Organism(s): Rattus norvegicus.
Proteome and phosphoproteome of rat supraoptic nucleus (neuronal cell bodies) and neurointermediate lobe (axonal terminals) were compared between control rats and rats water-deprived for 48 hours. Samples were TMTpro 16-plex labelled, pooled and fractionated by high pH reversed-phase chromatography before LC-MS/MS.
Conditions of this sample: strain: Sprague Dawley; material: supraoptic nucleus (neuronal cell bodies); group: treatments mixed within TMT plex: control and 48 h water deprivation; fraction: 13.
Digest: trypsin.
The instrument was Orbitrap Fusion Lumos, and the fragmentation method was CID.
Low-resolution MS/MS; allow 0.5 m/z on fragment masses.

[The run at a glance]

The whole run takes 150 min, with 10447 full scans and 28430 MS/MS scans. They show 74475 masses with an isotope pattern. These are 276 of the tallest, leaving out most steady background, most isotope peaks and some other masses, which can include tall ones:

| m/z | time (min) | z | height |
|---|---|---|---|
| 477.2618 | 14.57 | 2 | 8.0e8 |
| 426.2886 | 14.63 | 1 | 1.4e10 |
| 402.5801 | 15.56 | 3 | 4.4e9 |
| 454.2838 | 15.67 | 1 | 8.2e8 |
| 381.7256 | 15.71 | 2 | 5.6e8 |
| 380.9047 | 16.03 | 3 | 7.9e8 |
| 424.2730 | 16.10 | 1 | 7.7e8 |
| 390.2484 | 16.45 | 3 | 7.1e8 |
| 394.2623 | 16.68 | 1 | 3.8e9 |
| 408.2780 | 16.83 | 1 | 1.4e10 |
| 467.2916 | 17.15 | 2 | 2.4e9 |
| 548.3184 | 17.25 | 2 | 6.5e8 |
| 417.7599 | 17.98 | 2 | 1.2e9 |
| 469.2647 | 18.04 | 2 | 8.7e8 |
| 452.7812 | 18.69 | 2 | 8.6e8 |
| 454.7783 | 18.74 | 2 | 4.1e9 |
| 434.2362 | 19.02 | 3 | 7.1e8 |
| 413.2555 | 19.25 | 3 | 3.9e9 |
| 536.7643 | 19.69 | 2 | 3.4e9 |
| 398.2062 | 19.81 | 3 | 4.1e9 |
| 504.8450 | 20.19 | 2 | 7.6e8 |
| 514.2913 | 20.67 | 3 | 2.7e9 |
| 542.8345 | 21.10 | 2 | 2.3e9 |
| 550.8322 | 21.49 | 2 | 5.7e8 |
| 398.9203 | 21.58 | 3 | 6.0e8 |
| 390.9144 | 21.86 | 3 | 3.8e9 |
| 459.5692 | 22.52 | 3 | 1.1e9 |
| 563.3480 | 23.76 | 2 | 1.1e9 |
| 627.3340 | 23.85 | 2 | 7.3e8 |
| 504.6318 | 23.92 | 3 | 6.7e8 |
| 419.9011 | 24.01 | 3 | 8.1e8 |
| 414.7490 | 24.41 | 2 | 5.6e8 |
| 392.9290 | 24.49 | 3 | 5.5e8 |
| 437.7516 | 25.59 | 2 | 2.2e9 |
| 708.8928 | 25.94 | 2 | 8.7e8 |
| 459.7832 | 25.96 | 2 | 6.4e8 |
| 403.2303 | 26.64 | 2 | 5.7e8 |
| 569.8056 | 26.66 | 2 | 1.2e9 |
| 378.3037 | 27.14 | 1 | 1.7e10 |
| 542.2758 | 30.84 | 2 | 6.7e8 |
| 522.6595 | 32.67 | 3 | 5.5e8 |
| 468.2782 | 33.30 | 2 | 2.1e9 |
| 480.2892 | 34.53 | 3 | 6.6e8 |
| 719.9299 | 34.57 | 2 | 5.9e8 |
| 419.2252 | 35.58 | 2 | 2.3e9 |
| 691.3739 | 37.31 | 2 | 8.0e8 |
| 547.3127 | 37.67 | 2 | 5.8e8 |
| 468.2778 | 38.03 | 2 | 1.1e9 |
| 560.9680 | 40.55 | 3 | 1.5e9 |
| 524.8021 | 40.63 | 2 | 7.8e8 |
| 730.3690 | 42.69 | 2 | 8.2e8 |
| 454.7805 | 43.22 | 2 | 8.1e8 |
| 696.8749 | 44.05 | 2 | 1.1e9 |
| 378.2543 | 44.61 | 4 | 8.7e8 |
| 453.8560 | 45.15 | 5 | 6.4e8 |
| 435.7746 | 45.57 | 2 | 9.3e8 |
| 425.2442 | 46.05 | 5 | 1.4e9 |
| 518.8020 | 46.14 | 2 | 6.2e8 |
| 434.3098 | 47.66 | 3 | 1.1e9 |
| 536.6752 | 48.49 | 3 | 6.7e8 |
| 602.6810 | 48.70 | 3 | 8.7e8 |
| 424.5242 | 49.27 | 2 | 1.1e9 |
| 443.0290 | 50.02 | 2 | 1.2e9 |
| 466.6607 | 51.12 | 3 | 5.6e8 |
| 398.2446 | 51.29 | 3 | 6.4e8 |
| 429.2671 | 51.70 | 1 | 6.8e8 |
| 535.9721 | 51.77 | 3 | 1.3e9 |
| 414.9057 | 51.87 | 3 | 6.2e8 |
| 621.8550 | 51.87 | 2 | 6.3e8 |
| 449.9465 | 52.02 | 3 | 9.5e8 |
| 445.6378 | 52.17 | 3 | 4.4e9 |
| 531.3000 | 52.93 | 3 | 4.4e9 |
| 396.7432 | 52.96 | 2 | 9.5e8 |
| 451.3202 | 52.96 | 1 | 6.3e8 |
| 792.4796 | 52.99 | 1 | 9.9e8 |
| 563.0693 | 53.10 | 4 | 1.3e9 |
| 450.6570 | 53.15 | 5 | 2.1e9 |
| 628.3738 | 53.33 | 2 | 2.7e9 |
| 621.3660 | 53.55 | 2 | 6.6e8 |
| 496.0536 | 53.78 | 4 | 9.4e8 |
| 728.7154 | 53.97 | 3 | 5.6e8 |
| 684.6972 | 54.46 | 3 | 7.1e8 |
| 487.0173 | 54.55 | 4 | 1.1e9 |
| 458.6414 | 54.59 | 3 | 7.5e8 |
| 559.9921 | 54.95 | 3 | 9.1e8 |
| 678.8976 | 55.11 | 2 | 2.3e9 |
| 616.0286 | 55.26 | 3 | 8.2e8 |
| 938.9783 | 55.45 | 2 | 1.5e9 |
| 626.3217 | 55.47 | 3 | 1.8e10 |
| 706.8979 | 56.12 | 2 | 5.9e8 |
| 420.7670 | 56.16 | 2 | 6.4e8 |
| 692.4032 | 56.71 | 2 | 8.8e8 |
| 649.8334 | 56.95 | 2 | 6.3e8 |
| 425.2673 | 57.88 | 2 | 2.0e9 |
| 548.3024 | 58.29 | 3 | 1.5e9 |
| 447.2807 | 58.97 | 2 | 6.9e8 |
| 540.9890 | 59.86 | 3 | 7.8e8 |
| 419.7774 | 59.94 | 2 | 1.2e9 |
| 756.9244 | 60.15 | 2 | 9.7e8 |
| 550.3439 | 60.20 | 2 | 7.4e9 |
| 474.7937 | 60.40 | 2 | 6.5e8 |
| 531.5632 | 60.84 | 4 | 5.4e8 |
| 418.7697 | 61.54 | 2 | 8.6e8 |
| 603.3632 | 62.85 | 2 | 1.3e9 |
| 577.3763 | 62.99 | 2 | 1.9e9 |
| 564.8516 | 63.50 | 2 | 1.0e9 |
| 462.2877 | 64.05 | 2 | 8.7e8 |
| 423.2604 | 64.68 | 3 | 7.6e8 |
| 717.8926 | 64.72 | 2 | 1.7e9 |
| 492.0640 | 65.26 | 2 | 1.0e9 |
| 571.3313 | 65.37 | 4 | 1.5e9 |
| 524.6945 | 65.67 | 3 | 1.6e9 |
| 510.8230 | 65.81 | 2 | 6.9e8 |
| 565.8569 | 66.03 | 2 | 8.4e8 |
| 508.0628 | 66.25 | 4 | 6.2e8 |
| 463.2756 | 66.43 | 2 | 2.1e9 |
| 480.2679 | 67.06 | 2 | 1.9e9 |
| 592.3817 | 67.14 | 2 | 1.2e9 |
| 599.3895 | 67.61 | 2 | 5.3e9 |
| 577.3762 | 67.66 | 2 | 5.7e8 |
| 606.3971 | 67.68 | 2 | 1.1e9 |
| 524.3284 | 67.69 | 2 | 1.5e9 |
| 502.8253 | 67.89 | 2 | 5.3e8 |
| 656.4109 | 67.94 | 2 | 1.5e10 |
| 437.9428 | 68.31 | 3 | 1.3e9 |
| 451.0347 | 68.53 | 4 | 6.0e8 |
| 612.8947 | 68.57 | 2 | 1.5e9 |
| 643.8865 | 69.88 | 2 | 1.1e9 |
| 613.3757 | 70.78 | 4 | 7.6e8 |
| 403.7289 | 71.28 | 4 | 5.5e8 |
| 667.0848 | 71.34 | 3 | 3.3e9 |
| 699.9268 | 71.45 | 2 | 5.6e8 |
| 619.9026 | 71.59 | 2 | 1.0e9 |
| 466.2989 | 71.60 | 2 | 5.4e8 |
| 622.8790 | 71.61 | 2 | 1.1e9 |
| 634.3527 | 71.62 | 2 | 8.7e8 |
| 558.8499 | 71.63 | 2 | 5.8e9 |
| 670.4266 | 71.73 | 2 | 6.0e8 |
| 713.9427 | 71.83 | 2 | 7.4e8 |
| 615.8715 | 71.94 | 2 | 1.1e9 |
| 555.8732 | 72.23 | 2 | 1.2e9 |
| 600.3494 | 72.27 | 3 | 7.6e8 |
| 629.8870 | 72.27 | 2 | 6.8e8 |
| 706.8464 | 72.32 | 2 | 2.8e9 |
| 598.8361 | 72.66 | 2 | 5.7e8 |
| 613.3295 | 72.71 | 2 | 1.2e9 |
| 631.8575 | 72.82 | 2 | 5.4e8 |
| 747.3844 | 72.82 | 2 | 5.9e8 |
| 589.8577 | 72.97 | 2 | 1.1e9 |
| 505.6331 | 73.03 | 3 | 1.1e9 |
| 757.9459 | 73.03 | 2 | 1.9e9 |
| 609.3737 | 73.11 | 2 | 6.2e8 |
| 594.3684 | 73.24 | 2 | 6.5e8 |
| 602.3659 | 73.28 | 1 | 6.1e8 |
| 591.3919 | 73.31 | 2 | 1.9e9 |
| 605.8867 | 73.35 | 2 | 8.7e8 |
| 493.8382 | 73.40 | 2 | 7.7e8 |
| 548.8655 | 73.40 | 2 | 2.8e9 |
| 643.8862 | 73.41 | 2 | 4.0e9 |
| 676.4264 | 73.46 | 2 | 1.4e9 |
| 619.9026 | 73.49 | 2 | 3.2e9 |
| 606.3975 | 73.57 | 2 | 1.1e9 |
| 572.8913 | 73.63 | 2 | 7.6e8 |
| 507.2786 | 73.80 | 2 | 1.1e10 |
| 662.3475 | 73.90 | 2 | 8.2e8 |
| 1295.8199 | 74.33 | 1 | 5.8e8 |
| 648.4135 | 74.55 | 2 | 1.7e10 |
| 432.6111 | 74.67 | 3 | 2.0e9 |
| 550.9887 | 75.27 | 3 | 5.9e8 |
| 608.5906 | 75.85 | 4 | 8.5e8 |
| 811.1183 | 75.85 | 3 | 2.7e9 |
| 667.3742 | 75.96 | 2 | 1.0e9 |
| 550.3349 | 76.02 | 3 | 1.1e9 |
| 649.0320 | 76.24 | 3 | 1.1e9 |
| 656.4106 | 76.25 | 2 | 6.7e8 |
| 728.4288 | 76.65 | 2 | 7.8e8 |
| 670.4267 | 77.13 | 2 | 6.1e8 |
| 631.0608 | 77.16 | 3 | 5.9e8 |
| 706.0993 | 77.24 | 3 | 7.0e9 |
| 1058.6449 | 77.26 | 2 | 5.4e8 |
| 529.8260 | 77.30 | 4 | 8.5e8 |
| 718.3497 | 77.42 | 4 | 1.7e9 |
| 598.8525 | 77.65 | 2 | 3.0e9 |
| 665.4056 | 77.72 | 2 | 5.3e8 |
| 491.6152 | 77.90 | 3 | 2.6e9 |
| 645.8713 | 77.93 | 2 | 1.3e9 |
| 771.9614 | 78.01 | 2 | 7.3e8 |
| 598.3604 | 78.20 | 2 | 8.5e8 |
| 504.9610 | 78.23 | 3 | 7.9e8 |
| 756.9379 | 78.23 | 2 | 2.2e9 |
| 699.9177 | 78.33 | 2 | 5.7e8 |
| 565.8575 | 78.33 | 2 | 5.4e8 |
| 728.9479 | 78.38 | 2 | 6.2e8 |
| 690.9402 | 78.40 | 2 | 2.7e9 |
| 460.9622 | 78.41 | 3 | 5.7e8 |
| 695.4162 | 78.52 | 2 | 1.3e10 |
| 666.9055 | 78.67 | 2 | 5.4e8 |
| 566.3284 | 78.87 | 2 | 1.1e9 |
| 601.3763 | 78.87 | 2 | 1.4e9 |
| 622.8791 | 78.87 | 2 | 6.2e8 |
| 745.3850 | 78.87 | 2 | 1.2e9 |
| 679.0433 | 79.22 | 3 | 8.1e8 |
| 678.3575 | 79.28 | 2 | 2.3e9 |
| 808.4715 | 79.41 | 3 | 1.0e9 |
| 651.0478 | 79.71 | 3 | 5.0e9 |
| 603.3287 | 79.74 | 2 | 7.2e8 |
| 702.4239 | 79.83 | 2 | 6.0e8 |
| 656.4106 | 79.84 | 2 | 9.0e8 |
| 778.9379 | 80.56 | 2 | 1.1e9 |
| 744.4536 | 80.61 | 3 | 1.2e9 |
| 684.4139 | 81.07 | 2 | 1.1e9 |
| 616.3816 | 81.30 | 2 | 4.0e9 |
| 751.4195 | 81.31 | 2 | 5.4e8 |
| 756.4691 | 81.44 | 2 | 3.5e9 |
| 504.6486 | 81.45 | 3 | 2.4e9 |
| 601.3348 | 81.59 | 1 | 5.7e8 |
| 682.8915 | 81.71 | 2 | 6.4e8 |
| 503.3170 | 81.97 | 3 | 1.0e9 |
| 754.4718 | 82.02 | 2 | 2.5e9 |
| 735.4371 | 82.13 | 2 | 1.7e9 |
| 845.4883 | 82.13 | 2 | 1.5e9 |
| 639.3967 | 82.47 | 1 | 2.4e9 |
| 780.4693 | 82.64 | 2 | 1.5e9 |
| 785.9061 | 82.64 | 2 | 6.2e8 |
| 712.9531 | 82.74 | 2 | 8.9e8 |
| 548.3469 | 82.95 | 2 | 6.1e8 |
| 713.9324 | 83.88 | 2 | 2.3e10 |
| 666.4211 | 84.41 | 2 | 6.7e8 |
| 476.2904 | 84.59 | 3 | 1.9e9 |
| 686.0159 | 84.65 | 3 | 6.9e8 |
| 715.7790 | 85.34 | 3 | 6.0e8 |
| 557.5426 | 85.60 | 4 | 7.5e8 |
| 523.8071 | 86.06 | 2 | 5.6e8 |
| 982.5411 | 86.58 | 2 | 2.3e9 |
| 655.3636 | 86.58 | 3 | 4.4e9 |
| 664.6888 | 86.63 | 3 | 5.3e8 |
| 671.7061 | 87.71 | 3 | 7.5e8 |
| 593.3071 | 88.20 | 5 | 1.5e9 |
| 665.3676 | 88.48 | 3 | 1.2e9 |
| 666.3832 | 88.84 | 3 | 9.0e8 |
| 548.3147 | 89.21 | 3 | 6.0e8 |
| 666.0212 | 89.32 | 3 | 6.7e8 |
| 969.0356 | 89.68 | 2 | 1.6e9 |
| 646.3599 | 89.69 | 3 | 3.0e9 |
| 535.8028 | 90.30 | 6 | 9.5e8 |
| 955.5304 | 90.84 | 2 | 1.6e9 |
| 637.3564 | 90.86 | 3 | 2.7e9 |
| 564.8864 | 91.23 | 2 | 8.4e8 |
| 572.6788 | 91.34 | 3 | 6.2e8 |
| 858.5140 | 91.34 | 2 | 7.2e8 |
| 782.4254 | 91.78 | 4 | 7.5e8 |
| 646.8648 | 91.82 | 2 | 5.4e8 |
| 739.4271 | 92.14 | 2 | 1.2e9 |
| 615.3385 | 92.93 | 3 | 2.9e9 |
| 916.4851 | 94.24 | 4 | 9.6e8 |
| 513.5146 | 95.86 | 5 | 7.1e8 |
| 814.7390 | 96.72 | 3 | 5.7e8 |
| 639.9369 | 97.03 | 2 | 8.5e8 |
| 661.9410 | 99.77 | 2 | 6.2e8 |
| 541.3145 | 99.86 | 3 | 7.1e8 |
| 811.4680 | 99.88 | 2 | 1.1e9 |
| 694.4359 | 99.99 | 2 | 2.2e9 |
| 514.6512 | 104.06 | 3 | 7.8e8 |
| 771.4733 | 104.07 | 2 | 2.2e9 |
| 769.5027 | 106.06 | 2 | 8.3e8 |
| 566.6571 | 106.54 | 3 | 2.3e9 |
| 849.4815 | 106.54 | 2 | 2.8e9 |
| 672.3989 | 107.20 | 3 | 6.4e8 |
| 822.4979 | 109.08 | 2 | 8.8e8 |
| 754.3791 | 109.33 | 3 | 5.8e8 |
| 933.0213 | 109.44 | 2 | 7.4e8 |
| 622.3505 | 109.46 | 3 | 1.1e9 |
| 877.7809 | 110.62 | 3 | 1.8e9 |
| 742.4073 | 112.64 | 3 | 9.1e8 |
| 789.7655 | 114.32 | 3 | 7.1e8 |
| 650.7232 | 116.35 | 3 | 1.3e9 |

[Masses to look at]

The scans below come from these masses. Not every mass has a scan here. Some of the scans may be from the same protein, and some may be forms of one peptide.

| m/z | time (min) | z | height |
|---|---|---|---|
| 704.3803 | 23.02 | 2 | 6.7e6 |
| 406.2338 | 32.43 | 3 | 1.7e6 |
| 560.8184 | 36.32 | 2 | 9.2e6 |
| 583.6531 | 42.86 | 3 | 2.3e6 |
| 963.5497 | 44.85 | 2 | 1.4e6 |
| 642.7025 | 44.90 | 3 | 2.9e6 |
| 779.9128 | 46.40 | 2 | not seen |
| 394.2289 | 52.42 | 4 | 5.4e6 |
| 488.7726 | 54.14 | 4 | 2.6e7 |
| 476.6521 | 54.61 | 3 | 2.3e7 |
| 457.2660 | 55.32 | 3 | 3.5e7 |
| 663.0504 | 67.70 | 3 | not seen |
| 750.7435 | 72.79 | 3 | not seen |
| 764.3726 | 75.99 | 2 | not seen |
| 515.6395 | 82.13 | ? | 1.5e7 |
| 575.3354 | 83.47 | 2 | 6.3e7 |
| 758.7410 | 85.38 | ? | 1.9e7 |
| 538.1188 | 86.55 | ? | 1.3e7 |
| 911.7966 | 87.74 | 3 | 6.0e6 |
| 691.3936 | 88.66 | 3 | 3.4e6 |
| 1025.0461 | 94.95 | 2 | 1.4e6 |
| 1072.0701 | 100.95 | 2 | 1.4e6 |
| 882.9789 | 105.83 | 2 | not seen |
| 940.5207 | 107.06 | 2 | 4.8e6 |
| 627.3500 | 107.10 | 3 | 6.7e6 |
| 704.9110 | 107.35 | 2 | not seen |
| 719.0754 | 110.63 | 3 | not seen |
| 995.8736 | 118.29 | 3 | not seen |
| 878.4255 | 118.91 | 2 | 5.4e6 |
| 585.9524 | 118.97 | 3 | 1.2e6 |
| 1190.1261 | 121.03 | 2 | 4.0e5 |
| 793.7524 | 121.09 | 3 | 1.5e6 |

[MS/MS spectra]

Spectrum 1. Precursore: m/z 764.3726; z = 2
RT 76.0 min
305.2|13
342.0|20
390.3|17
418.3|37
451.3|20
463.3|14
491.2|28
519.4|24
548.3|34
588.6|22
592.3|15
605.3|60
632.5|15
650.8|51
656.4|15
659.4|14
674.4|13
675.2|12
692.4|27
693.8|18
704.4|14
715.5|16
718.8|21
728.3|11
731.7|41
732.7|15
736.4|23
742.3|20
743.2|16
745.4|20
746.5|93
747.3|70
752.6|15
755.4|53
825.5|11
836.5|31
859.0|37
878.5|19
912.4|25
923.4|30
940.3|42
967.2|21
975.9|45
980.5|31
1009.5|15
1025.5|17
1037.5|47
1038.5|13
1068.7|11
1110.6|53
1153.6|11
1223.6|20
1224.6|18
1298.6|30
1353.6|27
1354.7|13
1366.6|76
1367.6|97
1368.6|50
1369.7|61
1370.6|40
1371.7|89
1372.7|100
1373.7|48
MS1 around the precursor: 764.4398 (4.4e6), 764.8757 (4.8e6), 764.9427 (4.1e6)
Interpreted peaks: 1037.5 y(8), 519.4 y(8)(2+), 491.2 b(1) +(+304.21)-W, 592.3 b(2) +T, 752.6 b(3) +C(+57.02), 912.4 b(4) +C(+57.02), 1025.5 b(5) +L, 1153.6 b(6) +Q, 1353.6 b(8) +AE, 463.3 a(1), 755.4 precursor-H2O(2+), 1038.5 y(8) M+1, 1354.7 b(8) M+1
Hits:
- (+304.21)-WTC(+57.02)C(+57.02)LQAER - fairly high, 90%

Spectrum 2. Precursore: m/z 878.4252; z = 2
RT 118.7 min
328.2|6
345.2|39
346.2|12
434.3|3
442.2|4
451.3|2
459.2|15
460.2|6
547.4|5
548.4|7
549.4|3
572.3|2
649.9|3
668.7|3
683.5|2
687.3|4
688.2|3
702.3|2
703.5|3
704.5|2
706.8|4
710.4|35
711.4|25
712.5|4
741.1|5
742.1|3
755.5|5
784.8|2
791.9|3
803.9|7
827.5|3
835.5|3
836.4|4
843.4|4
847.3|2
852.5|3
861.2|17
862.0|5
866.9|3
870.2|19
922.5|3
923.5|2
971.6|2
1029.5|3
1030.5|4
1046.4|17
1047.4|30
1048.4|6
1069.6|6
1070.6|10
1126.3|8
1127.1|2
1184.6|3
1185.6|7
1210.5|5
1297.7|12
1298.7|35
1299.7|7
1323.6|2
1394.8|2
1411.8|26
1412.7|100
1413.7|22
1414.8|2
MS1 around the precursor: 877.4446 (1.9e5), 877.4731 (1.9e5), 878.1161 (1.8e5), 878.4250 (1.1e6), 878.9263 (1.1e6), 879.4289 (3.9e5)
Interpreted peaks: 345.2 y(3) +PND, 459.2 y(4) +N, 572.3 y(5) +L, 687.3 y(6) +D, 1046.4 y(9) +PDF, 434.3 b(1) +(+304.21)-E, 547.4 b(2) +L, 710.4 b(3) +Y, 922.5 b(5) +PD, 1069.6 b(6) +F, 1184.6 b(7) +D, 1297.7 b(8) +L, 1411.8 b(9) +N, 328.2 y(3)-NH3, 442.2 y(4)-NH3, 1029.5 y(9)-NH3, 1394.8 b(9)-NH3, 870.2 precursor-NH3(2+), 460.2 y(4) M+1, 923.5 b(5) M+1
Hits:
- (+304.21)-ELYPDFDLNPND - high, 99%

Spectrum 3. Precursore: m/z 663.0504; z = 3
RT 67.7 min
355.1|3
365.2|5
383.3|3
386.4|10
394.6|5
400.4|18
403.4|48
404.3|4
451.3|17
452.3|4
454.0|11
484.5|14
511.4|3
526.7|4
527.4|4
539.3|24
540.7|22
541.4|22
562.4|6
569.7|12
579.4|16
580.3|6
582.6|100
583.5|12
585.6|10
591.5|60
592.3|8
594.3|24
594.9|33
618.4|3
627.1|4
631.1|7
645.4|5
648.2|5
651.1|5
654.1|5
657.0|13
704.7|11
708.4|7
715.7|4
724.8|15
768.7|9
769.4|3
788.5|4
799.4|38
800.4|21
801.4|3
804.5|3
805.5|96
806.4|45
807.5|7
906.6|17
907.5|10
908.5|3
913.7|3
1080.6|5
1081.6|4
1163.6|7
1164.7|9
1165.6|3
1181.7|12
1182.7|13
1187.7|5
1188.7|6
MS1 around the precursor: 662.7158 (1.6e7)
Interpreted peaks: none
Hits: none found

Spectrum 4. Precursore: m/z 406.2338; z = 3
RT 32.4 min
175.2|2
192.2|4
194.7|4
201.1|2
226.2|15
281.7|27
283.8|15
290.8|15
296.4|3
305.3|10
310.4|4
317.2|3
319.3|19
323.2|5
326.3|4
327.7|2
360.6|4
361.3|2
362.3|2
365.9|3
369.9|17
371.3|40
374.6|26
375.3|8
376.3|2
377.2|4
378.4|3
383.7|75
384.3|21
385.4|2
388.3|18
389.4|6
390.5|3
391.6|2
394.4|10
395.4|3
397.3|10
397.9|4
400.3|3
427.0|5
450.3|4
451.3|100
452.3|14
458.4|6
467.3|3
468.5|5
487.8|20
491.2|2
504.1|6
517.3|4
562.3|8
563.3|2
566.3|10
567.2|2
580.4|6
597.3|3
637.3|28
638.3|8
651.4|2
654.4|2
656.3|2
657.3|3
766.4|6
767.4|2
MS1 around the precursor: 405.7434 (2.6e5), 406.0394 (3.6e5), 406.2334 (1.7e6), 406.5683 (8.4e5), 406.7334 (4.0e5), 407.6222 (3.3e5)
Interpreted peaks: 451.3 y(1) +K(+304.21), 226.2 y(1)(2+), 467.3 y(6)(2+), 766.4 b(8), 383.7 b(8)(2+), 394.4 y(5)-H2O(2+), 281.7 b(6)-H2O(2+), 374.6 b(8)-H2O(2+), 290.8 b(6)(2+) or y(2)(2+), 319.3 b(7)(2+) or y(3)(2+), 637.3 y(3) or b(7), 452.3 y(1) M+1, 767.4 b(8) M+1
Hits:
- (+42.01)-AAVQAPGEK(+304.21) - fairly high, 85%
- something else - very low, 15%

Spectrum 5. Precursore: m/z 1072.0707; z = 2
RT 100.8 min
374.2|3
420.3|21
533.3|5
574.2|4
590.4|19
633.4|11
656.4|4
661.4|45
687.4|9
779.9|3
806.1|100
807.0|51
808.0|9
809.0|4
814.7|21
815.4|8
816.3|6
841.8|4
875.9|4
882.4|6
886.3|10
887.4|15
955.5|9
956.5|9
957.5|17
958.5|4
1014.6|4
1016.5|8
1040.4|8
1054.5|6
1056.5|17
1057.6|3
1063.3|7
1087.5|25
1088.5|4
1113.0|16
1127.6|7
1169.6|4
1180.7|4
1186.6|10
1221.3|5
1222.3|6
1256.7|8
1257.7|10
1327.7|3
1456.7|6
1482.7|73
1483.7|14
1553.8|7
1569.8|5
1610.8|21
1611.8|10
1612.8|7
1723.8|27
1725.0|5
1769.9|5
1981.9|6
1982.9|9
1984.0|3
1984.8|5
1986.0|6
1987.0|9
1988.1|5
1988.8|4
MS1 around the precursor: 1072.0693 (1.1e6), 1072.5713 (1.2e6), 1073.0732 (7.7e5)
Interpreted peaks: 374.2 y(3) +AQR, 574.2 y(5) +AE, 687.4 y(6) +L, 887.4 y(8) +AE, 1016.5 y(9) +E, 1087.5 y(10) +A, 1186.6 y(11) +V, 1257.7 y(12) +A, 1482.7 y(14) +PQ, 1553.8 y(15) +A, 1610.8 y(16) +G, 806.1 y(16)(2+), 1723.8 y(17) +L, 420.3 b(1) +(+304.21)-D, 533.3 b(2) +L, 590.4 b(3) +G, 661.4 b(4) +A, 886.3 b(6) +PQ, 957.5 b(7) +A, 1056.5 b(8) +V, 1127.6 b(9) +A, 1256.7 b(10) +E, 1327.7 b(11) +A, 1456.7 b(12) +E, 1569.8 b(13) +L, 1769.9 b(15) +AE, 1169.6 y(11)-NH3, 633.4 a(4), 958.5 b(7) M+1, 1057.6 b(8) M+1, 1088.5 y(10) M+1, 1483.7 y(14) M+1, 1611.8 y(16) M+1, 1725.0 y(17) M+1
Hits:
- (+304.21)-DLGAPQAVAEAELAEAQR - high, 99%

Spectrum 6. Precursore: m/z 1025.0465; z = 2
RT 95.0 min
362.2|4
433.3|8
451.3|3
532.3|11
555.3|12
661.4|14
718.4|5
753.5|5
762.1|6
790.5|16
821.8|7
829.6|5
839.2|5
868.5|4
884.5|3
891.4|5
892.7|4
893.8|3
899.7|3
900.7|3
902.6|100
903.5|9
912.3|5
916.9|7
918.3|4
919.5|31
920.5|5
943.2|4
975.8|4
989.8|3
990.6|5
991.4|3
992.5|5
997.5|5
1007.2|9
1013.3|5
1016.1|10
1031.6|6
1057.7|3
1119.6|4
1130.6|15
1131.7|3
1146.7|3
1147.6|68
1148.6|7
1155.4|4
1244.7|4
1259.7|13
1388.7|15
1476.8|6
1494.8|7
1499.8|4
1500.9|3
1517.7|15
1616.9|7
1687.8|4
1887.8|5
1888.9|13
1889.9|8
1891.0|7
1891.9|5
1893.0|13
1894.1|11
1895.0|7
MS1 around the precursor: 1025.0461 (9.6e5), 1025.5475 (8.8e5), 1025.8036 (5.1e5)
Interpreted peaks: 555.3 y(5), 718.4 y(6) +Y, 902.6 y(8) +PS, 1031.6 y(9) +E, 1130.6 y(10) +V, 1259.7 y(11) +E, 1388.7 y(12) +E, 1517.7 y(13) +E, 1616.9 y(14) +V, 1687.8 y(15) +A, 362.2 b(1) +(+304.21)-G, 433.3 b(2) +A, 532.3 b(3) +V, 661.4 b(4) +E, 790.5 b(5) +E, 919.5 b(6) +E, 1147.6 b(8) +VE, 1244.7 b(9) +P, 1494.8 b(11) +SY, 884.5 y(8)-H2O, 1499.8 y(13)-H2O, 1476.8 b(11)-H2O, 891.4 a(6), 990.6 a(7), 1119.6 a(8), 1016.1 precursor-H2O(2+), 903.5 y(8) M+1, 920.5 b(6) M+1, 1131.7 y(10) M+1, 1148.6 b(8) M+1, 1500.9 y(13)-H2O M+1
Hits:
- (+304.21)-GAVEEEVEPSYPILGR - high, 99%

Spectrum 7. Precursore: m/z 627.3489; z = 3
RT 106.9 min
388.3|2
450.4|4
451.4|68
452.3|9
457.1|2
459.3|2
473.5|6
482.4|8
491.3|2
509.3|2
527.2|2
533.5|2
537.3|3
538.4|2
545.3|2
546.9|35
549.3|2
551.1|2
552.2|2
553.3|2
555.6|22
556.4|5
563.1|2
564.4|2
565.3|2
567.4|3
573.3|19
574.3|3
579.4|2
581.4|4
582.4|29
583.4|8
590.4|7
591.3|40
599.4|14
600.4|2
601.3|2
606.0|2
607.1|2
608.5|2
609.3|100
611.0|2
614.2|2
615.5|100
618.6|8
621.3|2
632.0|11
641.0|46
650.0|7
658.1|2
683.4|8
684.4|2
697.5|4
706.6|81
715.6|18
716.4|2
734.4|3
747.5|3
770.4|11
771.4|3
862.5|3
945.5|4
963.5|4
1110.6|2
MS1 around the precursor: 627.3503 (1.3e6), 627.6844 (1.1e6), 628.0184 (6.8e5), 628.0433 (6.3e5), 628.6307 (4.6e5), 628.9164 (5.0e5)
Interpreted peaks: 451.4 y(1) +K(+304.21), 582.4 y(2) +M, 683.4 y(3) +T, 770.4 y(4) +S, 459.3 y(5)(2+) +F, 567.4 y(7)(2+) +DT, 632.0 y(8)(2+) +E, 618.6 b(3) +(+304.21)-LSL, 747.5 b(4) +E, 862.5 b(5) +D, 963.5 b(6) +T, 482.4 b(6)(2+), 1110.6 b(7) +F, 555.6 b(7)(2+), 599.4 b(8)(2+) +S, 650.0 b(9)(2+) +T, 715.6 b(10)(2+) +M, 564.4 y(2)-H2O, 945.5 b(6)-H2O, 546.9 b(7)-H2O(2+), 641.0 b(9)-H2O(2+), 706.6 b(10)-H2O(2+), 452.3 y(1) M+1, 583.4 y(2) M+1, 684.4 y(3) M+1, 771.4 y(4) M+1
Hits:
- (+304.21)-LSLEDTFSTMK(+304.21) - high, 99%

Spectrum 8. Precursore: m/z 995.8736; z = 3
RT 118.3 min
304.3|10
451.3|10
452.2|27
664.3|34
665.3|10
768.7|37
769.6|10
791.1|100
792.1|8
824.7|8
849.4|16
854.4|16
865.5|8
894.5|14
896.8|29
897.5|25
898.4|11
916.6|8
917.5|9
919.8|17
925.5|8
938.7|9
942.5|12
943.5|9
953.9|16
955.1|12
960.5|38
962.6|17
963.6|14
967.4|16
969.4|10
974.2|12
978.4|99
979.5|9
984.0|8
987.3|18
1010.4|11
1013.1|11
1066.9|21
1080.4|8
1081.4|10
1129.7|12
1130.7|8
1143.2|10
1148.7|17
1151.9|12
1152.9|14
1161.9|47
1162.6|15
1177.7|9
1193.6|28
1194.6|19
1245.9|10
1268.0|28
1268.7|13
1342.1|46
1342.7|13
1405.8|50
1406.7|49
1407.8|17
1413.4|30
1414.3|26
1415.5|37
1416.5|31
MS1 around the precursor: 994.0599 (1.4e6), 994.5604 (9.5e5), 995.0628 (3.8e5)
Interpreted peaks: 304.3 y(2) +ER, 854.4 y(7), 967.4 y(8) +L, 1080.4 y(9) +L, 1193.6 y(10) +I, 1405.8 y(12) +PD, 919.8 y(13)(2+) +K(+304.21), 1161.9 y(17)(2+), 1268.0 y(19)(2+) +PD, 452.2 b(1) +(+304.21)-F, 664.3 b(3) +PD, 849.4 b(5) +GQ, 962.6 b(6) +I, 1148.7 b(7) +W, 791.1 b(8)(2+) +K(+304.21), 953.9 b(11)(2+) +PDI, 1010.4 b(12)(2+) +L, 1066.9 b(13)(2+) +L, 1342.1 b(18)(2+), 665.3 b(3) M+1, 1194.6 y(10) M+1, 1406.7 y(12) M+1
Hits:
- (+304.21)-FPDGQIWK(+304.21)PDILLYNSADER - high, 99%

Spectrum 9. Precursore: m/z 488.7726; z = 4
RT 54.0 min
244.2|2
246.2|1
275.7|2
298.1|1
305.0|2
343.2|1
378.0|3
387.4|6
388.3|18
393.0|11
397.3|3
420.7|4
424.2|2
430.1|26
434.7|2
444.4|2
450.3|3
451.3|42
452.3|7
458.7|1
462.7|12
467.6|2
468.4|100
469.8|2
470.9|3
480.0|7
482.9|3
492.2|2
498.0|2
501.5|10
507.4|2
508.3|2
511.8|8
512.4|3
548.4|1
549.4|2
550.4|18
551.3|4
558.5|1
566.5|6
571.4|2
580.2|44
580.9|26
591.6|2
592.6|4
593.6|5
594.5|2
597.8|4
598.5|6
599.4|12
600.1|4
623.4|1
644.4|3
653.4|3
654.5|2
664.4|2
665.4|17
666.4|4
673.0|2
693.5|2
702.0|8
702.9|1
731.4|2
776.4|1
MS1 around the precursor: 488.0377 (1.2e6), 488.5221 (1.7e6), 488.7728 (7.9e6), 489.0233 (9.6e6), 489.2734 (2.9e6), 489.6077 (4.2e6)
Interpreted peaks: 451.3 y(1) +K(+304.21), 550.4 y(2) +V, 665.4 y(3) +D, 673.0 y(9)(2+), 511.8 b(6)(2+), 644.4 b(8)(2+) +HQ, 430.1 b(8)(3+), 702.0 b(9)(2+) +D, 468.4 b(9)(3+), 501.5 b(10)(3+) +V, 580.2 b(7)(2+) or a(2), 452.3 y(1) M+1, 551.3 y(2) M+1, 666.4 y(3) M+1
Hits:
- (+304.21)-RFPGMEHQDVK(+304.21) - high, 99%

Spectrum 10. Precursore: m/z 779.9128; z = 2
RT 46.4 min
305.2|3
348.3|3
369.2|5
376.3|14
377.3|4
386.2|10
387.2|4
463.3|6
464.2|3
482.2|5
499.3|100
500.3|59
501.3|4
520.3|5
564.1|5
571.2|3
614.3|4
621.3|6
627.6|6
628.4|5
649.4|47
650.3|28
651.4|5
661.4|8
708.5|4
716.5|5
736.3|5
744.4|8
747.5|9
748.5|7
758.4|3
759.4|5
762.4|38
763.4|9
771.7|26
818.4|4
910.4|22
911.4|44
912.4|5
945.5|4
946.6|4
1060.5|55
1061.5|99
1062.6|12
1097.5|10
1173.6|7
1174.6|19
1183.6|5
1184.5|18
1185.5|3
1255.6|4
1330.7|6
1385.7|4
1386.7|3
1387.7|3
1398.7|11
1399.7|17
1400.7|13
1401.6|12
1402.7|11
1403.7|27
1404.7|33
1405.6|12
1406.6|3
Interpreted peaks: 386.2 y(3) +PNR, 499.3 y(4) +L, 614.3 y(5) +D, 910.4 y(8) +PAQ, 1183.6 y(11) +SGE, 376.3 b(1) +(+304.21)-A, 463.3 b(2) +S, 649.4 b(4) +GE, 945.5 b(7) +PAQ, 1060.5 b(8) +D, 1173.6 b(9) +L, 369.2 y(3)-NH3, 482.2 y(4)-NH3, 348.3 a(1), 621.3 a(4), 377.3 b(1) M+1
Hits:
- (+304.21)-ASGEPAQDLPNR - high, 99%

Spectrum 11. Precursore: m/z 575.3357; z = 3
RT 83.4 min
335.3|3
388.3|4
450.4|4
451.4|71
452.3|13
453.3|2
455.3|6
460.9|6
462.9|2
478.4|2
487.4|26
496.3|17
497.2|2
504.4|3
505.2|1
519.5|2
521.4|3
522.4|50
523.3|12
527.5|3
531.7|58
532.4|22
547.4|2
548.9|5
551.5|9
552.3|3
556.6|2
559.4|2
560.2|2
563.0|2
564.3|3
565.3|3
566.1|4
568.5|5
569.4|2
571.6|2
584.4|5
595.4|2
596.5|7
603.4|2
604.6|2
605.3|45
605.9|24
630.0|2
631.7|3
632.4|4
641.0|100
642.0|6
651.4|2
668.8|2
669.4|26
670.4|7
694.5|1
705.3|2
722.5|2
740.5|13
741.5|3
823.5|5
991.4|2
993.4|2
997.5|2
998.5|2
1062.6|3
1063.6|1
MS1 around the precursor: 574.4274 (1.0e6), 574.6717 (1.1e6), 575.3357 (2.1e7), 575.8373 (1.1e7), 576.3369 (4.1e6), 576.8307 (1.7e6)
Interpreted peaks: none
Hits: unidentified

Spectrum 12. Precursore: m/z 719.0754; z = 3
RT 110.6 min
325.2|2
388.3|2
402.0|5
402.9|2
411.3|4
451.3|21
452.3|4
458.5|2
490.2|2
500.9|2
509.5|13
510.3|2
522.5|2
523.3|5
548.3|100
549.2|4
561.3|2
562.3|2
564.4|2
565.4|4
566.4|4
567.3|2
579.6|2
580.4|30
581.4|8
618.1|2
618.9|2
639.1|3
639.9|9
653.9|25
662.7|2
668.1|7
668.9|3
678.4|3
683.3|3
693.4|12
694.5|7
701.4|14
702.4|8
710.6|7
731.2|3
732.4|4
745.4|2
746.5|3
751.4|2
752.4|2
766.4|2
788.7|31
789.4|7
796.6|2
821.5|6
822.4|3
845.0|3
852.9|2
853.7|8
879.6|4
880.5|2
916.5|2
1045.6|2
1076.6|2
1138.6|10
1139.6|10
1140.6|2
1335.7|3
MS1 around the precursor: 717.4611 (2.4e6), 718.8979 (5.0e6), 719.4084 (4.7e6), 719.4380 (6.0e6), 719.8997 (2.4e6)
Interpreted peaks: 451.3 y(1) +K(+304.21), 580.4 y(2) +E, 693.4 y(3) +L, 821.5 y(4) +Q, 411.3 y(4)(2+), 509.5 y(6)(2+) +PV, 639.1 y(9)(2+) +SGD, 565.4 b(2) +(+304.21)-FI, 751.4 b(3) +W, 879.6 b(4) +Q, 1138.6 b(7) +SGD, 788.7 b(11)(2+), 548.3 b(2)-NH3, 549.2 b(2)-NH3 M+1, 581.4 y(2) M+1, 694.5 y(3) M+1, 822.4 y(4) M+1, 880.5 b(4) M+1
Hits:
- (+304.21)-FIWQSGDPVQLEK(+304.21) - high, 99%

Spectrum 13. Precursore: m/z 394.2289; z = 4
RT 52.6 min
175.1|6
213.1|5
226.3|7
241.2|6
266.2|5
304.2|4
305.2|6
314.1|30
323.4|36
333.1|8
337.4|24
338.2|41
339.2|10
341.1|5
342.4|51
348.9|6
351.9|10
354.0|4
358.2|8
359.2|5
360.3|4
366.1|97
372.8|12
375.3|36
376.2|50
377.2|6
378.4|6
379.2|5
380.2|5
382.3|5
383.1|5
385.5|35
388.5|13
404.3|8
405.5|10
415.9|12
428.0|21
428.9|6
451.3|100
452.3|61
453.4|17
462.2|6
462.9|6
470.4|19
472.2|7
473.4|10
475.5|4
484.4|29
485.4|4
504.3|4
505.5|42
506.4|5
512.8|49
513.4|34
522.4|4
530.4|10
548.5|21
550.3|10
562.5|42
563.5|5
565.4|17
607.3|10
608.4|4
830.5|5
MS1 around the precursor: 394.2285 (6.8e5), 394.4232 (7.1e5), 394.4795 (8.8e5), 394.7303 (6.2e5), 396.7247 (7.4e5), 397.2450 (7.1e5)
Interpreted peaks: 175.1 y(1) +R, 338.2 y(2) +Y, 451.3 y(3) +I, 550.3 y(4) +V, 607.3 y(5) +G, 304.2 y(5)(2+), 372.8 y(6)(2+) +H, 505.5 y(8)(2+) +HQ, 337.4 y(8)(3+), 565.4 b(2) +(+304.21)-FL, 351.9 b(3)(2+) +H, 830.5 b(4) +Q, 415.9 b(4)(2+), 484.4 b(5)(2+) +H, 323.4 b(5)(3+), 512.8 b(6)(2+) +G, 342.4 b(6)(3+), 375.3 b(7)(3+) or y(9)(3+), 608.4 y(5) M+1
Hits:
- (+304.21)-FLHQHGVIYR - high, 99%

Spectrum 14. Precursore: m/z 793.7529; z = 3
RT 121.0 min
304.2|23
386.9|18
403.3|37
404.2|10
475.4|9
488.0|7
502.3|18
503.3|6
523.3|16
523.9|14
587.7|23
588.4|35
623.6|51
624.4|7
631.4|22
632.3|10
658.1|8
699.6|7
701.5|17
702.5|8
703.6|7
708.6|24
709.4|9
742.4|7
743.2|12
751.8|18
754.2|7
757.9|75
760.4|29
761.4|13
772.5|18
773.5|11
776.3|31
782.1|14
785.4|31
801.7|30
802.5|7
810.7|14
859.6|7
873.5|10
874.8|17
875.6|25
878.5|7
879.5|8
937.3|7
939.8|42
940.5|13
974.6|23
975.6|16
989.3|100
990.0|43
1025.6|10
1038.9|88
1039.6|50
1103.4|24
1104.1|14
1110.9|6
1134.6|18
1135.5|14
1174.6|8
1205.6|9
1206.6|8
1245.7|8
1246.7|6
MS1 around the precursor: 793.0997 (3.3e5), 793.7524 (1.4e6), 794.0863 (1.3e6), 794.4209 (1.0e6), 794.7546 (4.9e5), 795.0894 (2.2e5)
Interpreted peaks: 304.2 y(2) +ER, 403.3 y(3) +V, 502.3 y(4) +V, 631.4 y(5) +E, 760.4 y(6) +E, 873.5 y(7) +L, 1134.6 y(9) +C(+57.02)T, 1205.6 y(10) +A, 475.4 b(2) +(+304.21)-AV, 588.4 b(3) +L, 701.5 b(4) +L, 772.5 b(5) +A, 386.9 b(5)(2+), 859.6 b(6) +S, 1174.6 b(9) +DAE, 587.7 b(9)(2+), 1245.7 b(10) +A, 623.6 b(10)(2+), 754.2 b(12)(2+) +C(+57.02)T, 810.7 b(13)(2+) +L, 939.8 b(15)(2+) +EE, 989.3 b(16)(2+) +V, 1038.9 b(17)(2+) +V, 1103.4 b(18)(2+) +E, 742.4 y(6)-H2O, 974.6 b(7) or y(8), 404.2 y(3) M+1, 503.3 y(4) M+1, 632.3 y(5) M+1, 702.5 b(4) M+1, 761.4 y(6) M+1, 773.5 b(5) M+1, 1135.5 y(9) M+1, 1206.6 y(10) M+1, 1246.7 b(10) M+1
Hits:
- (+304.21)-AVLLASDAEAC(+57.02)TLEEVVER - high, 99%

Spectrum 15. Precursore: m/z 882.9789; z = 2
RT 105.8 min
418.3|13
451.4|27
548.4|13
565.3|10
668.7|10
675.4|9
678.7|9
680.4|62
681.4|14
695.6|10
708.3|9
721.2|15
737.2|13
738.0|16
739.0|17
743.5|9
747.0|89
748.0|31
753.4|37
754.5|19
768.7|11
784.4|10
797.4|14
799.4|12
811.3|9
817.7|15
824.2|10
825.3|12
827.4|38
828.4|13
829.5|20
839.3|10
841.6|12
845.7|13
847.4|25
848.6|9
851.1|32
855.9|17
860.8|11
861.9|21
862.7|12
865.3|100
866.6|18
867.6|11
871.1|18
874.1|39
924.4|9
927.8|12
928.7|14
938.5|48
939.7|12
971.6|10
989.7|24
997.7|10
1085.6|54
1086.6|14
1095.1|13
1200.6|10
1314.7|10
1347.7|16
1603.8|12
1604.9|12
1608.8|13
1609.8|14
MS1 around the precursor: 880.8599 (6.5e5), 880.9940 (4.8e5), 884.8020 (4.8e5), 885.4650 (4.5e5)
Interpreted peaks: 451.4 y(1) +K(+304.21), 841.6 y(4) +C(+57.02)TE, 938.5 y(5) +P, 1085.6 y(6) +F, 1200.6 y(7) +D, 1347.7 y(8) +F, 418.3 b(1) +(+304.21)-L, 565.3 b(2) +F, 680.4 b(3) +D, 827.4 b(4) +F, 1314.7 b(8), 799.4 a(4), 874.1 precursor-H2O(2+), 828.4 b(4) M+1, 939.7 y(5) M+1, 1086.6 y(6) M+1
Hits:
- (+304.21)-LFDFPC(+57.02)TEK(+304.21) - high, 99%

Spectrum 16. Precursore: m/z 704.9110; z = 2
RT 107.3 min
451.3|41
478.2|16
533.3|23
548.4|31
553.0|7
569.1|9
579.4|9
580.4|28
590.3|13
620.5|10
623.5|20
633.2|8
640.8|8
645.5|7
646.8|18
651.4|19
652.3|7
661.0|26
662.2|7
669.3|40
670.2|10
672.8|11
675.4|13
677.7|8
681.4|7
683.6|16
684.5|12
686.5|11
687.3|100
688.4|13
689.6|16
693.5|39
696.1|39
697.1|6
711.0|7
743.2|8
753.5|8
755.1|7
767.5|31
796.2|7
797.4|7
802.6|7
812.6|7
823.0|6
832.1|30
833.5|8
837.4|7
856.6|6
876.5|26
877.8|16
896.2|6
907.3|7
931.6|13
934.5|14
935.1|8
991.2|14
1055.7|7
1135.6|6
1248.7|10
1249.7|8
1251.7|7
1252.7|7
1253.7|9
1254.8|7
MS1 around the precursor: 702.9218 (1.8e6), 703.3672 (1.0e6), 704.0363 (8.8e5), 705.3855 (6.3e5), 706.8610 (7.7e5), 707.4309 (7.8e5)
Interpreted peaks: 478.2 y(4), 876.5 y(8), 533.3 b(2) +(+304.21)-LD, 590.3 b(3) +G, 802.6 b(5) +LV, 931.6 b(6) +E, 1135.6 b(8) +FG, 675.4 a(4), 696.1 precursor-H2O(2+)
Hits:
- (+304.21)-LDGLVEFGVR - fairly high, 90%

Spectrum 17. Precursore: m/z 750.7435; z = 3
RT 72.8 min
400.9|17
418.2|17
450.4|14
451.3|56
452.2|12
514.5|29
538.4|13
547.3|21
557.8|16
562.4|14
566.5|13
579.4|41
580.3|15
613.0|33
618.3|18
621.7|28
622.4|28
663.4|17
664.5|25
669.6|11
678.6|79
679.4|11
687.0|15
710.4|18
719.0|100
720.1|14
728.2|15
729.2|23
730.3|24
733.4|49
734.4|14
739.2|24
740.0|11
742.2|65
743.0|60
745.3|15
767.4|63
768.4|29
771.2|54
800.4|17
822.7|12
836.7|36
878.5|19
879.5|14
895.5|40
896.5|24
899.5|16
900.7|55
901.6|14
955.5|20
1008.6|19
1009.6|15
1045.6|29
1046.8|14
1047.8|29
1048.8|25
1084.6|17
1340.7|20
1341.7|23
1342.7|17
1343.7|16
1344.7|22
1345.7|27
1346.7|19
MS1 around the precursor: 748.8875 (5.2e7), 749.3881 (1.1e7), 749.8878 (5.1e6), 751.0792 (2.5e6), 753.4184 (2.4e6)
Interpreted peaks: 451.3 y(1) +K(+304.21), 579.4 y(2) +Q, 710.4 y(3) +M, 767.4 y(4) +G, 895.5 y(5) +Q, 1008.6 y(6) +L, 663.4 b(4), 800.4 b(5) +H, 400.9 b(5)(2+), 899.5 b(6) +V, 450.4 b(6)(2+), 514.5 b(7)(2+) +Q, 557.8 b(8)(2+) +S, 621.7 b(9)(2+) +Q, 678.6 b(10)(2+) +L, 742.2 b(11)(2+) +Q, 771.2 b(12)(2+) +G, 836.7 b(13)(2+) +M, 900.7 b(14)(2+) +Q, 562.4 y(2)-NH3, 878.5 y(5)-NH3, 733.4 b(11)-H2O(2+), 452.2 y(1) M+1, 580.3 y(2) M+1, 768.4 y(4) M+1, 896.5 y(5) M+1, 1009.6 y(6) M+1
Hits:
- (+304.21)-DTAAHVQSQLQGMQK(+304.21) - high, 99%

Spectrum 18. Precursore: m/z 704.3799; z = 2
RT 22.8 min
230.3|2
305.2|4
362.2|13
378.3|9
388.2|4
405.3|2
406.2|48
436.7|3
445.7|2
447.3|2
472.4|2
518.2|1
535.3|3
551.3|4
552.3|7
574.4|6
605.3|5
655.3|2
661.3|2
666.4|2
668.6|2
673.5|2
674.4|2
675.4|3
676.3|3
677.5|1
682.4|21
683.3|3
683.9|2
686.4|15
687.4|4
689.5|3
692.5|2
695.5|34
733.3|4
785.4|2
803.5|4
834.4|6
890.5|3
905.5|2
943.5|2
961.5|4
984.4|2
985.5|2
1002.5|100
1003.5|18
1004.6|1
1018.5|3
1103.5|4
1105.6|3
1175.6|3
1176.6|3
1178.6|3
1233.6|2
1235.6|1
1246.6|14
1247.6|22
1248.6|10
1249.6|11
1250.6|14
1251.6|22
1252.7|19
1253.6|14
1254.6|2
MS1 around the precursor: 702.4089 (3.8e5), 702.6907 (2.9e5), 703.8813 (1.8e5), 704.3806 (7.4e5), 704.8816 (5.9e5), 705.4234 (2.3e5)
Interpreted peaks: 447.3 y(5), 605.3 y(7) +SA, 733.3 y(8) +Q, 834.4 y(9) +T, 905.5 y(10) +A, 1002.5 y(11) +P, 406.2 b(1) +(+304.21)-T, 574.4 b(3) +PA, 675.4 b(4) +T, 803.5 b(5) +Q, 890.5 b(6) +S, 961.5 b(7) +A, 1018.5 b(8) +G, 1105.6 b(9) +S, 1176.6 b(10) +A, 1233.6 b(11) +G, 785.4 b(5)-H2O, 943.5 b(7)-H2O, 378.3 a(1), 695.5 precursor-H2O(2+), 1003.5 y(11) M+1
Hits:
- (+304.21)-TPATQSAGSAGR - high, 99%

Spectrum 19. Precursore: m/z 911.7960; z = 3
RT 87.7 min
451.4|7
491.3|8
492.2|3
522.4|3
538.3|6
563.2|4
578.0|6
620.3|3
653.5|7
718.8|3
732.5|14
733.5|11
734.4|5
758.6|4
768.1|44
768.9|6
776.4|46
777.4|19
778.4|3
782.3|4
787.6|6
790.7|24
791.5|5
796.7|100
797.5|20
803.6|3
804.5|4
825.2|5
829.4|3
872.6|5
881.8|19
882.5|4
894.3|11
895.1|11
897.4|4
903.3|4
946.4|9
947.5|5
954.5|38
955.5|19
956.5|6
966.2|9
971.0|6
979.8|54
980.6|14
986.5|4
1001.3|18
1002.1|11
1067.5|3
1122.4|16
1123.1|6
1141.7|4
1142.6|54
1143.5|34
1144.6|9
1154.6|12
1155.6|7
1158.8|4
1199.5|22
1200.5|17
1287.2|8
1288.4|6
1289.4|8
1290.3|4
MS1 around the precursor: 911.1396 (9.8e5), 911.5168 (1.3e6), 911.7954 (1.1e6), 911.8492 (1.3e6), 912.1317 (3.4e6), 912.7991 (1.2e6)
Interpreted peaks: 451.4 y(1) +K(+304.21), 538.3 y(2) +S, 653.5 y(3) +D, 897.4 y(5) +DE, 954.5 y(6) +G, 1067.5 y(7) +I, 1154.6 y(8) +S, 768.1 y(12)(2+), 796.7 y(13)(2+) +G, 894.3 y(15)(2+) +PV, 979.8 y(17)(2+) +P(+15.99)G, 1122.4 y(20)(2+) +P(+15.99)GD, 491.3 b(2) +(+304.21)-GE, 776.4 b(5) +P(+15.99)GD, 946.4 b(7) +P(+15.99)G, 1142.6 b(9) +PV, 1199.5 b(10) +G, 790.7 b(14)(2+), 492.2 b(2) M+1, 777.4 b(5) M+1, 947.5 b(7) M+1, 955.5 y(6) M+1, 1143.5 b(9) M+1, 1155.6 y(8) M+1, 1200.5 b(10) M+1
Hits:
- (+304.21)-GEP(+15.99)GDP(+15.99)GPVGPP(+15.99)GLSIGDEDSK(+304.21) - medium, 65%
- something else - very low, 35%

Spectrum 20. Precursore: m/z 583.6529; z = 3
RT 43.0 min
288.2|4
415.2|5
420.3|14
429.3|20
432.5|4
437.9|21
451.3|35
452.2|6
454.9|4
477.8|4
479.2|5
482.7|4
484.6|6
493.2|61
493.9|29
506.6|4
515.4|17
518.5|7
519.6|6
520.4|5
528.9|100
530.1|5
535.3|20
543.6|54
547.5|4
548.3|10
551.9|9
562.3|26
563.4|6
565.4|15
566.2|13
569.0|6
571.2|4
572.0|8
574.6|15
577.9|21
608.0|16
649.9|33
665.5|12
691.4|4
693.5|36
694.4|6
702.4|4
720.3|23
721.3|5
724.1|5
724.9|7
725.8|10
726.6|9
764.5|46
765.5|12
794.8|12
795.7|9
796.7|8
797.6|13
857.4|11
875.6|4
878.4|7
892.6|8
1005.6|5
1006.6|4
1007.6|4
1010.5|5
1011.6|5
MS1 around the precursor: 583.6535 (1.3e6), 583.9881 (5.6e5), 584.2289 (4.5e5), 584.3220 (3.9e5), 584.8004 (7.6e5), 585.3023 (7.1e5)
Interpreted peaks: 451.3 y(1) +K(+304.21), 693.5 y(3) +LE, 764.5 y(4) +A, 892.6 y(5) +Q, 515.4 y(6)(2+) +H, 608.0 y(8)(2+) +GQ, 665.5 y(9)(2+) +D, 535.3 b(2) +(+304.21)-DD, 720.3 b(4) +GQ, 857.4 b(5) +H, 429.3 b(5)(2+), 493.2 b(6)(2+) +Q, 528.9 b(7)(2+) +A, 649.9 b(9)(2+) +LE, 562.3 y(2)-H2O, 702.4 b(4)-H2O, 420.3 b(1) or b(5)-H2O(2+), 437.9 y(5)-H2O(2+) or y(9)-H2O(3+), 577.9 precursor-H2O(3+), 452.2 y(1) M+1, 694.4 y(3) M+1, 721.3 b(4) M+1, 765.5 y(4) M+1
Hits:
- (+304.21)-DDGQHQALEK(+304.21) - high, 99%

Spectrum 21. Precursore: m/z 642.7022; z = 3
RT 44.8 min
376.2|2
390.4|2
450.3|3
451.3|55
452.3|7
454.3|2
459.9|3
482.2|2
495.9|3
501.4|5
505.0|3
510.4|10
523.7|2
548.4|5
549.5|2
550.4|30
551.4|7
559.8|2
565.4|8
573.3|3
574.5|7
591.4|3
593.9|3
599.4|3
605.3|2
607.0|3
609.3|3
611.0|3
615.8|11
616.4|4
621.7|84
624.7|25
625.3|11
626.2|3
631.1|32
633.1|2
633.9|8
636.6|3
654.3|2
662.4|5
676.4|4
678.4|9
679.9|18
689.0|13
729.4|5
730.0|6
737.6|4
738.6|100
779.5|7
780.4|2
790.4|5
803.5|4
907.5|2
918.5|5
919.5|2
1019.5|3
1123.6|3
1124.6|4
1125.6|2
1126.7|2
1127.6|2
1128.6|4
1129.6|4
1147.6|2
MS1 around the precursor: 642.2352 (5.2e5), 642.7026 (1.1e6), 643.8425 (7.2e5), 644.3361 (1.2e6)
Interpreted peaks: 451.3 y(1) +K(+304.21), 550.4 y(2) +V, 678.4 y(3) +Q, 779.5 y(4) +T, 907.5 y(5) +Q, 505.0 y(6)(2+) +T, 376.2 b(1) +(+304.21)-A, 591.4 b(4) +SGA, 662.4 b(5) +A, 790.4 b(6) +Q, 918.5 b(7) +Q, 459.9 b(7)(2+), 1019.5 b(8) +T, 510.4 b(8)(2+), 1147.6 b(9) +Q, 624.7 b(10)(2+) +T, 689.0 b(11)(2+) +Q, 738.6 b(12)(2+) +V, 573.3 b(4)-H2O, 615.8 b(10)-H2O(2+), 679.9 b(11)-H2O(2+), 452.3 y(1) M+1, 551.4 y(2) M+1, 780.4 y(4) M+1, 919.5 b(7) M+1
Hits:
- (+304.21)-ASGAAQQTQTQVK(+304.21) - high, 99%

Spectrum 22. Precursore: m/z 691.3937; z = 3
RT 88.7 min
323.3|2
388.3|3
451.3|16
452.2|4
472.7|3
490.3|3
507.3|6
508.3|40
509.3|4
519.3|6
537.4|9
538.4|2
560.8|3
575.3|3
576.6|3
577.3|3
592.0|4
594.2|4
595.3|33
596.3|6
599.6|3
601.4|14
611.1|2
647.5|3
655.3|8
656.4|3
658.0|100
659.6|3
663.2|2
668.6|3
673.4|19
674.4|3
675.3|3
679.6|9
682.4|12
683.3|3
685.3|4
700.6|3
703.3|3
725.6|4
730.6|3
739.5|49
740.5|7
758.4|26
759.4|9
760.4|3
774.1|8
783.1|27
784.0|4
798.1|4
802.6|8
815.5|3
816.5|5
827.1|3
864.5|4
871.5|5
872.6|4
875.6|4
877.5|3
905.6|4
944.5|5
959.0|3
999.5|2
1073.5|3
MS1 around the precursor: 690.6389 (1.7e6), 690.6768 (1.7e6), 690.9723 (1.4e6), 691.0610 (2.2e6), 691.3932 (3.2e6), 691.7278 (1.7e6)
Interpreted peaks: 451.3 y(1) +K(+304.21), 508.3 y(2) +G, 595.3 y(3) +S, 758.4 y(4) +Y, 871.5 y(5) +L, 999.5 y(6) +Q, 575.3 b(3) +(+304.21)-AAQ, 703.3 b(4) +Q, 816.5 b(5) +L, 944.5 b(6) +Q, 472.7 b(6)(2+), 1073.5 b(7) +E, 537.4 b(7)(2+), 601.4 b(8)(2+) +Q, 658.0 b(9)(2+) +L, 739.5 b(10)(2+) +Y, 783.1 b(11)(2+) +S, 490.3 y(2)-H2O, 577.3 y(3)-H2O, 774.1 b(11)-H2O(2+), 802.6 b(12)-H2O(2+), 452.2 y(1) M+1, 509.3 y(2) M+1, 596.3 y(3) M+1, 759.4 y(4) M+1
Hits:
- (+304.21)-AAQQLQEQLYSGK(+304.21) - high, 99%

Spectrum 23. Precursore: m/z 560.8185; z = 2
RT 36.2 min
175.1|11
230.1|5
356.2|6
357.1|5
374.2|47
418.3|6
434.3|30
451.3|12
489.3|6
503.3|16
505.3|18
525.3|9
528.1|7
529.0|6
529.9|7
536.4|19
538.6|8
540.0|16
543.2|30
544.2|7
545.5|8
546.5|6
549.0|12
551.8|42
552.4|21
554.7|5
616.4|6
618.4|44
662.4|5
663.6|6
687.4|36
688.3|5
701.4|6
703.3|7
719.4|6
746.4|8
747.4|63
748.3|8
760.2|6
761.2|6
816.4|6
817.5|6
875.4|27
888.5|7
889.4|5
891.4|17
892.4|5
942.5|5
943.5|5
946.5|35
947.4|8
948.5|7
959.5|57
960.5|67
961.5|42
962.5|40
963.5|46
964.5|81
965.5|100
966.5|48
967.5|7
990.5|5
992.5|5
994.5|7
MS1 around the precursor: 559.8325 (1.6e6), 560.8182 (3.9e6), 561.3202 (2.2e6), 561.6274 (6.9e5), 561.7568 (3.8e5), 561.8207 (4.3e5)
Interpreted peaks: 175.1 y(1) +R, 374.2 y(3) +QA, 503.3 y(4) +E, 616.4 y(5) +L, 687.4 y(6) +A, 434.3 b(1) +(+304.21)-E, 505.3 b(2) +A, 618.4 b(3) +L, 747.4 b(4) +E, 875.4 b(5) +Q, 946.5 b(6) +A, 356.2 y(3)-H2O, 719.4 a(4), 551.8 precursor-H2O(2+), 688.3 y(6) M+1, 748.3 b(4) M+1, 947.4 b(6) M+1
Hits:
- (+304.21)-EALEQAR - high, 99%

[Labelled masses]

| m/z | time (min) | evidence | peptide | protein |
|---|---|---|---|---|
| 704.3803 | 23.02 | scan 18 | (+304.21)-TPATQSAGSAGR | Cobll1 |
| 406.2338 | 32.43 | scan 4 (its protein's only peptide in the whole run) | (+42.01)-AAVQAPGEK(+304.21) | Ubiad1 (rests on one peptide) |
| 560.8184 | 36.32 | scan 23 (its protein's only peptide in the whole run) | (+304.21)-EALEQAR | Ndn (rests on one peptide) |
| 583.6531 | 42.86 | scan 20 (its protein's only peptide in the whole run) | (+304.21)-DDGQHQALEK(+304.21) | Dock2 (rests on one peptide) |
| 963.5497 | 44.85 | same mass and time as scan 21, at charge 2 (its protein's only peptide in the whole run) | (+304.21)-ASGAAQQTQTQVK(+304.21) | Synrg (rests on one peptide) |
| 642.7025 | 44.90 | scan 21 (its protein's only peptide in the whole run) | (+304.21)-ASGAAQQTQTQVK(+304.21) | Synrg (rests on one peptide) |
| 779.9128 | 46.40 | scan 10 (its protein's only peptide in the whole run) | (+304.21)-ASGEPAQDLPNR | Treml1 (rests on one peptide) |
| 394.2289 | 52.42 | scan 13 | (+304.21)-FLHQHGVIYR | Prkce |
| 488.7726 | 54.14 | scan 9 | (+304.21)-RFPGMEHQDVK(+304.21) | Rasal1 |
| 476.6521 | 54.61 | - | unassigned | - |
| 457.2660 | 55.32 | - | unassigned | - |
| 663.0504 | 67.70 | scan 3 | unassigned | - |
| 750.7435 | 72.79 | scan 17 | (+304.21)-DTAAHVQSQLQGMQK(+304.21) | Lama5 |
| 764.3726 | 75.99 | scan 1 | (+304.21)-WTC(+57.02)C(+57.02)LQAER | Rasal1 |
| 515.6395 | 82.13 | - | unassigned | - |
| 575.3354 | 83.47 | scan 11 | unassigned | - |
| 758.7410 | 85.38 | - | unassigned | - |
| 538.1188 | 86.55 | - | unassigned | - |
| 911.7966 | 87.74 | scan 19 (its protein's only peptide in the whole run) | (+304.21)-GEP(+15.99)GDP(+15.99)GPVGPP(+15.99)GLSIGDEDSK(+304.21) (uncertain) | Col4a2, if the peptide is right (rests on one peptide) |
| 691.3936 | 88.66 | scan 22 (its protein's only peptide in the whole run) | (+304.21)-AAQQLQEQLYSGK(+304.21) | Ccdc186 (rests on one peptide) |
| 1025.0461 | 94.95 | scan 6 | (+304.21)-GAVEEEVEPSYPILGR | Svil |
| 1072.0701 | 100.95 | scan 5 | (+304.21)-DLGAPQAVAEAELAEAQR | Lama5 |
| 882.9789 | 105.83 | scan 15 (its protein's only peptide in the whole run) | (+304.21)-LFDFPC(+57.02)TEK(+304.21) | Eml6 (rests on one peptide) |
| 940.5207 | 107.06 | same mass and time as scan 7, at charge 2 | (+304.21)-LSLEDTFSTMK(+304.21) | Inf2 |
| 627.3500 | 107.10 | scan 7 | (+304.21)-LSLEDTFSTMK(+304.21) | Inf2 |
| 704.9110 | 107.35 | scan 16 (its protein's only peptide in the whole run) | (+304.21)-LDGLVEFGVR | C8b (rests on one peptide) |
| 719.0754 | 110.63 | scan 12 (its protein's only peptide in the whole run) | (+304.21)-FIWQSGDPVQLEK(+304.21) | Glrb (rests on one peptide) |
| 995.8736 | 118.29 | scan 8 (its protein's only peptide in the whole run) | (+304.21)-FPDGQIWK(+304.21)PDILLYNSADER | Chrna7 (rests on one peptide) |
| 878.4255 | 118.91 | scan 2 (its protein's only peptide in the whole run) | (+304.21)-ELYPDFDLNPND | Swi5 (rests on one peptide) |
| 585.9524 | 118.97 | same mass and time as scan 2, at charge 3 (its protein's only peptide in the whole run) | (+304.21)-ELYPDFDLNPND | Swi5 (rests on one peptide) |
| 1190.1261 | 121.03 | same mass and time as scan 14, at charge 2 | (+304.21)-AVLLASDAEAC(+57.02)TLEEVVER | Inf2 |
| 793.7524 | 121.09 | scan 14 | (+304.21)-AVLLASDAEAC(+57.02)TLEEVVER | Inf2 |

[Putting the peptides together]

- Scans 1 and 9: 2 peptides of RAS protein activator like 1 (Rasal1, D3ZHY9). These scans cover residues 450-460 and 691-699 of its 801 residues.
- Scans 5 and 17: 2 peptides of Laminin subunit alpha-5 (Lama5, F1MAN8). These scans cover residues 2328-2345 and 2639-2653 of its 3713 residues.
- Scans 7 and 14: 2 peptides of Inverted formin 2 (Inf2, A0ABK0LVR6). These scans cover residues 347-365 and 951-961 of its 1286 residues.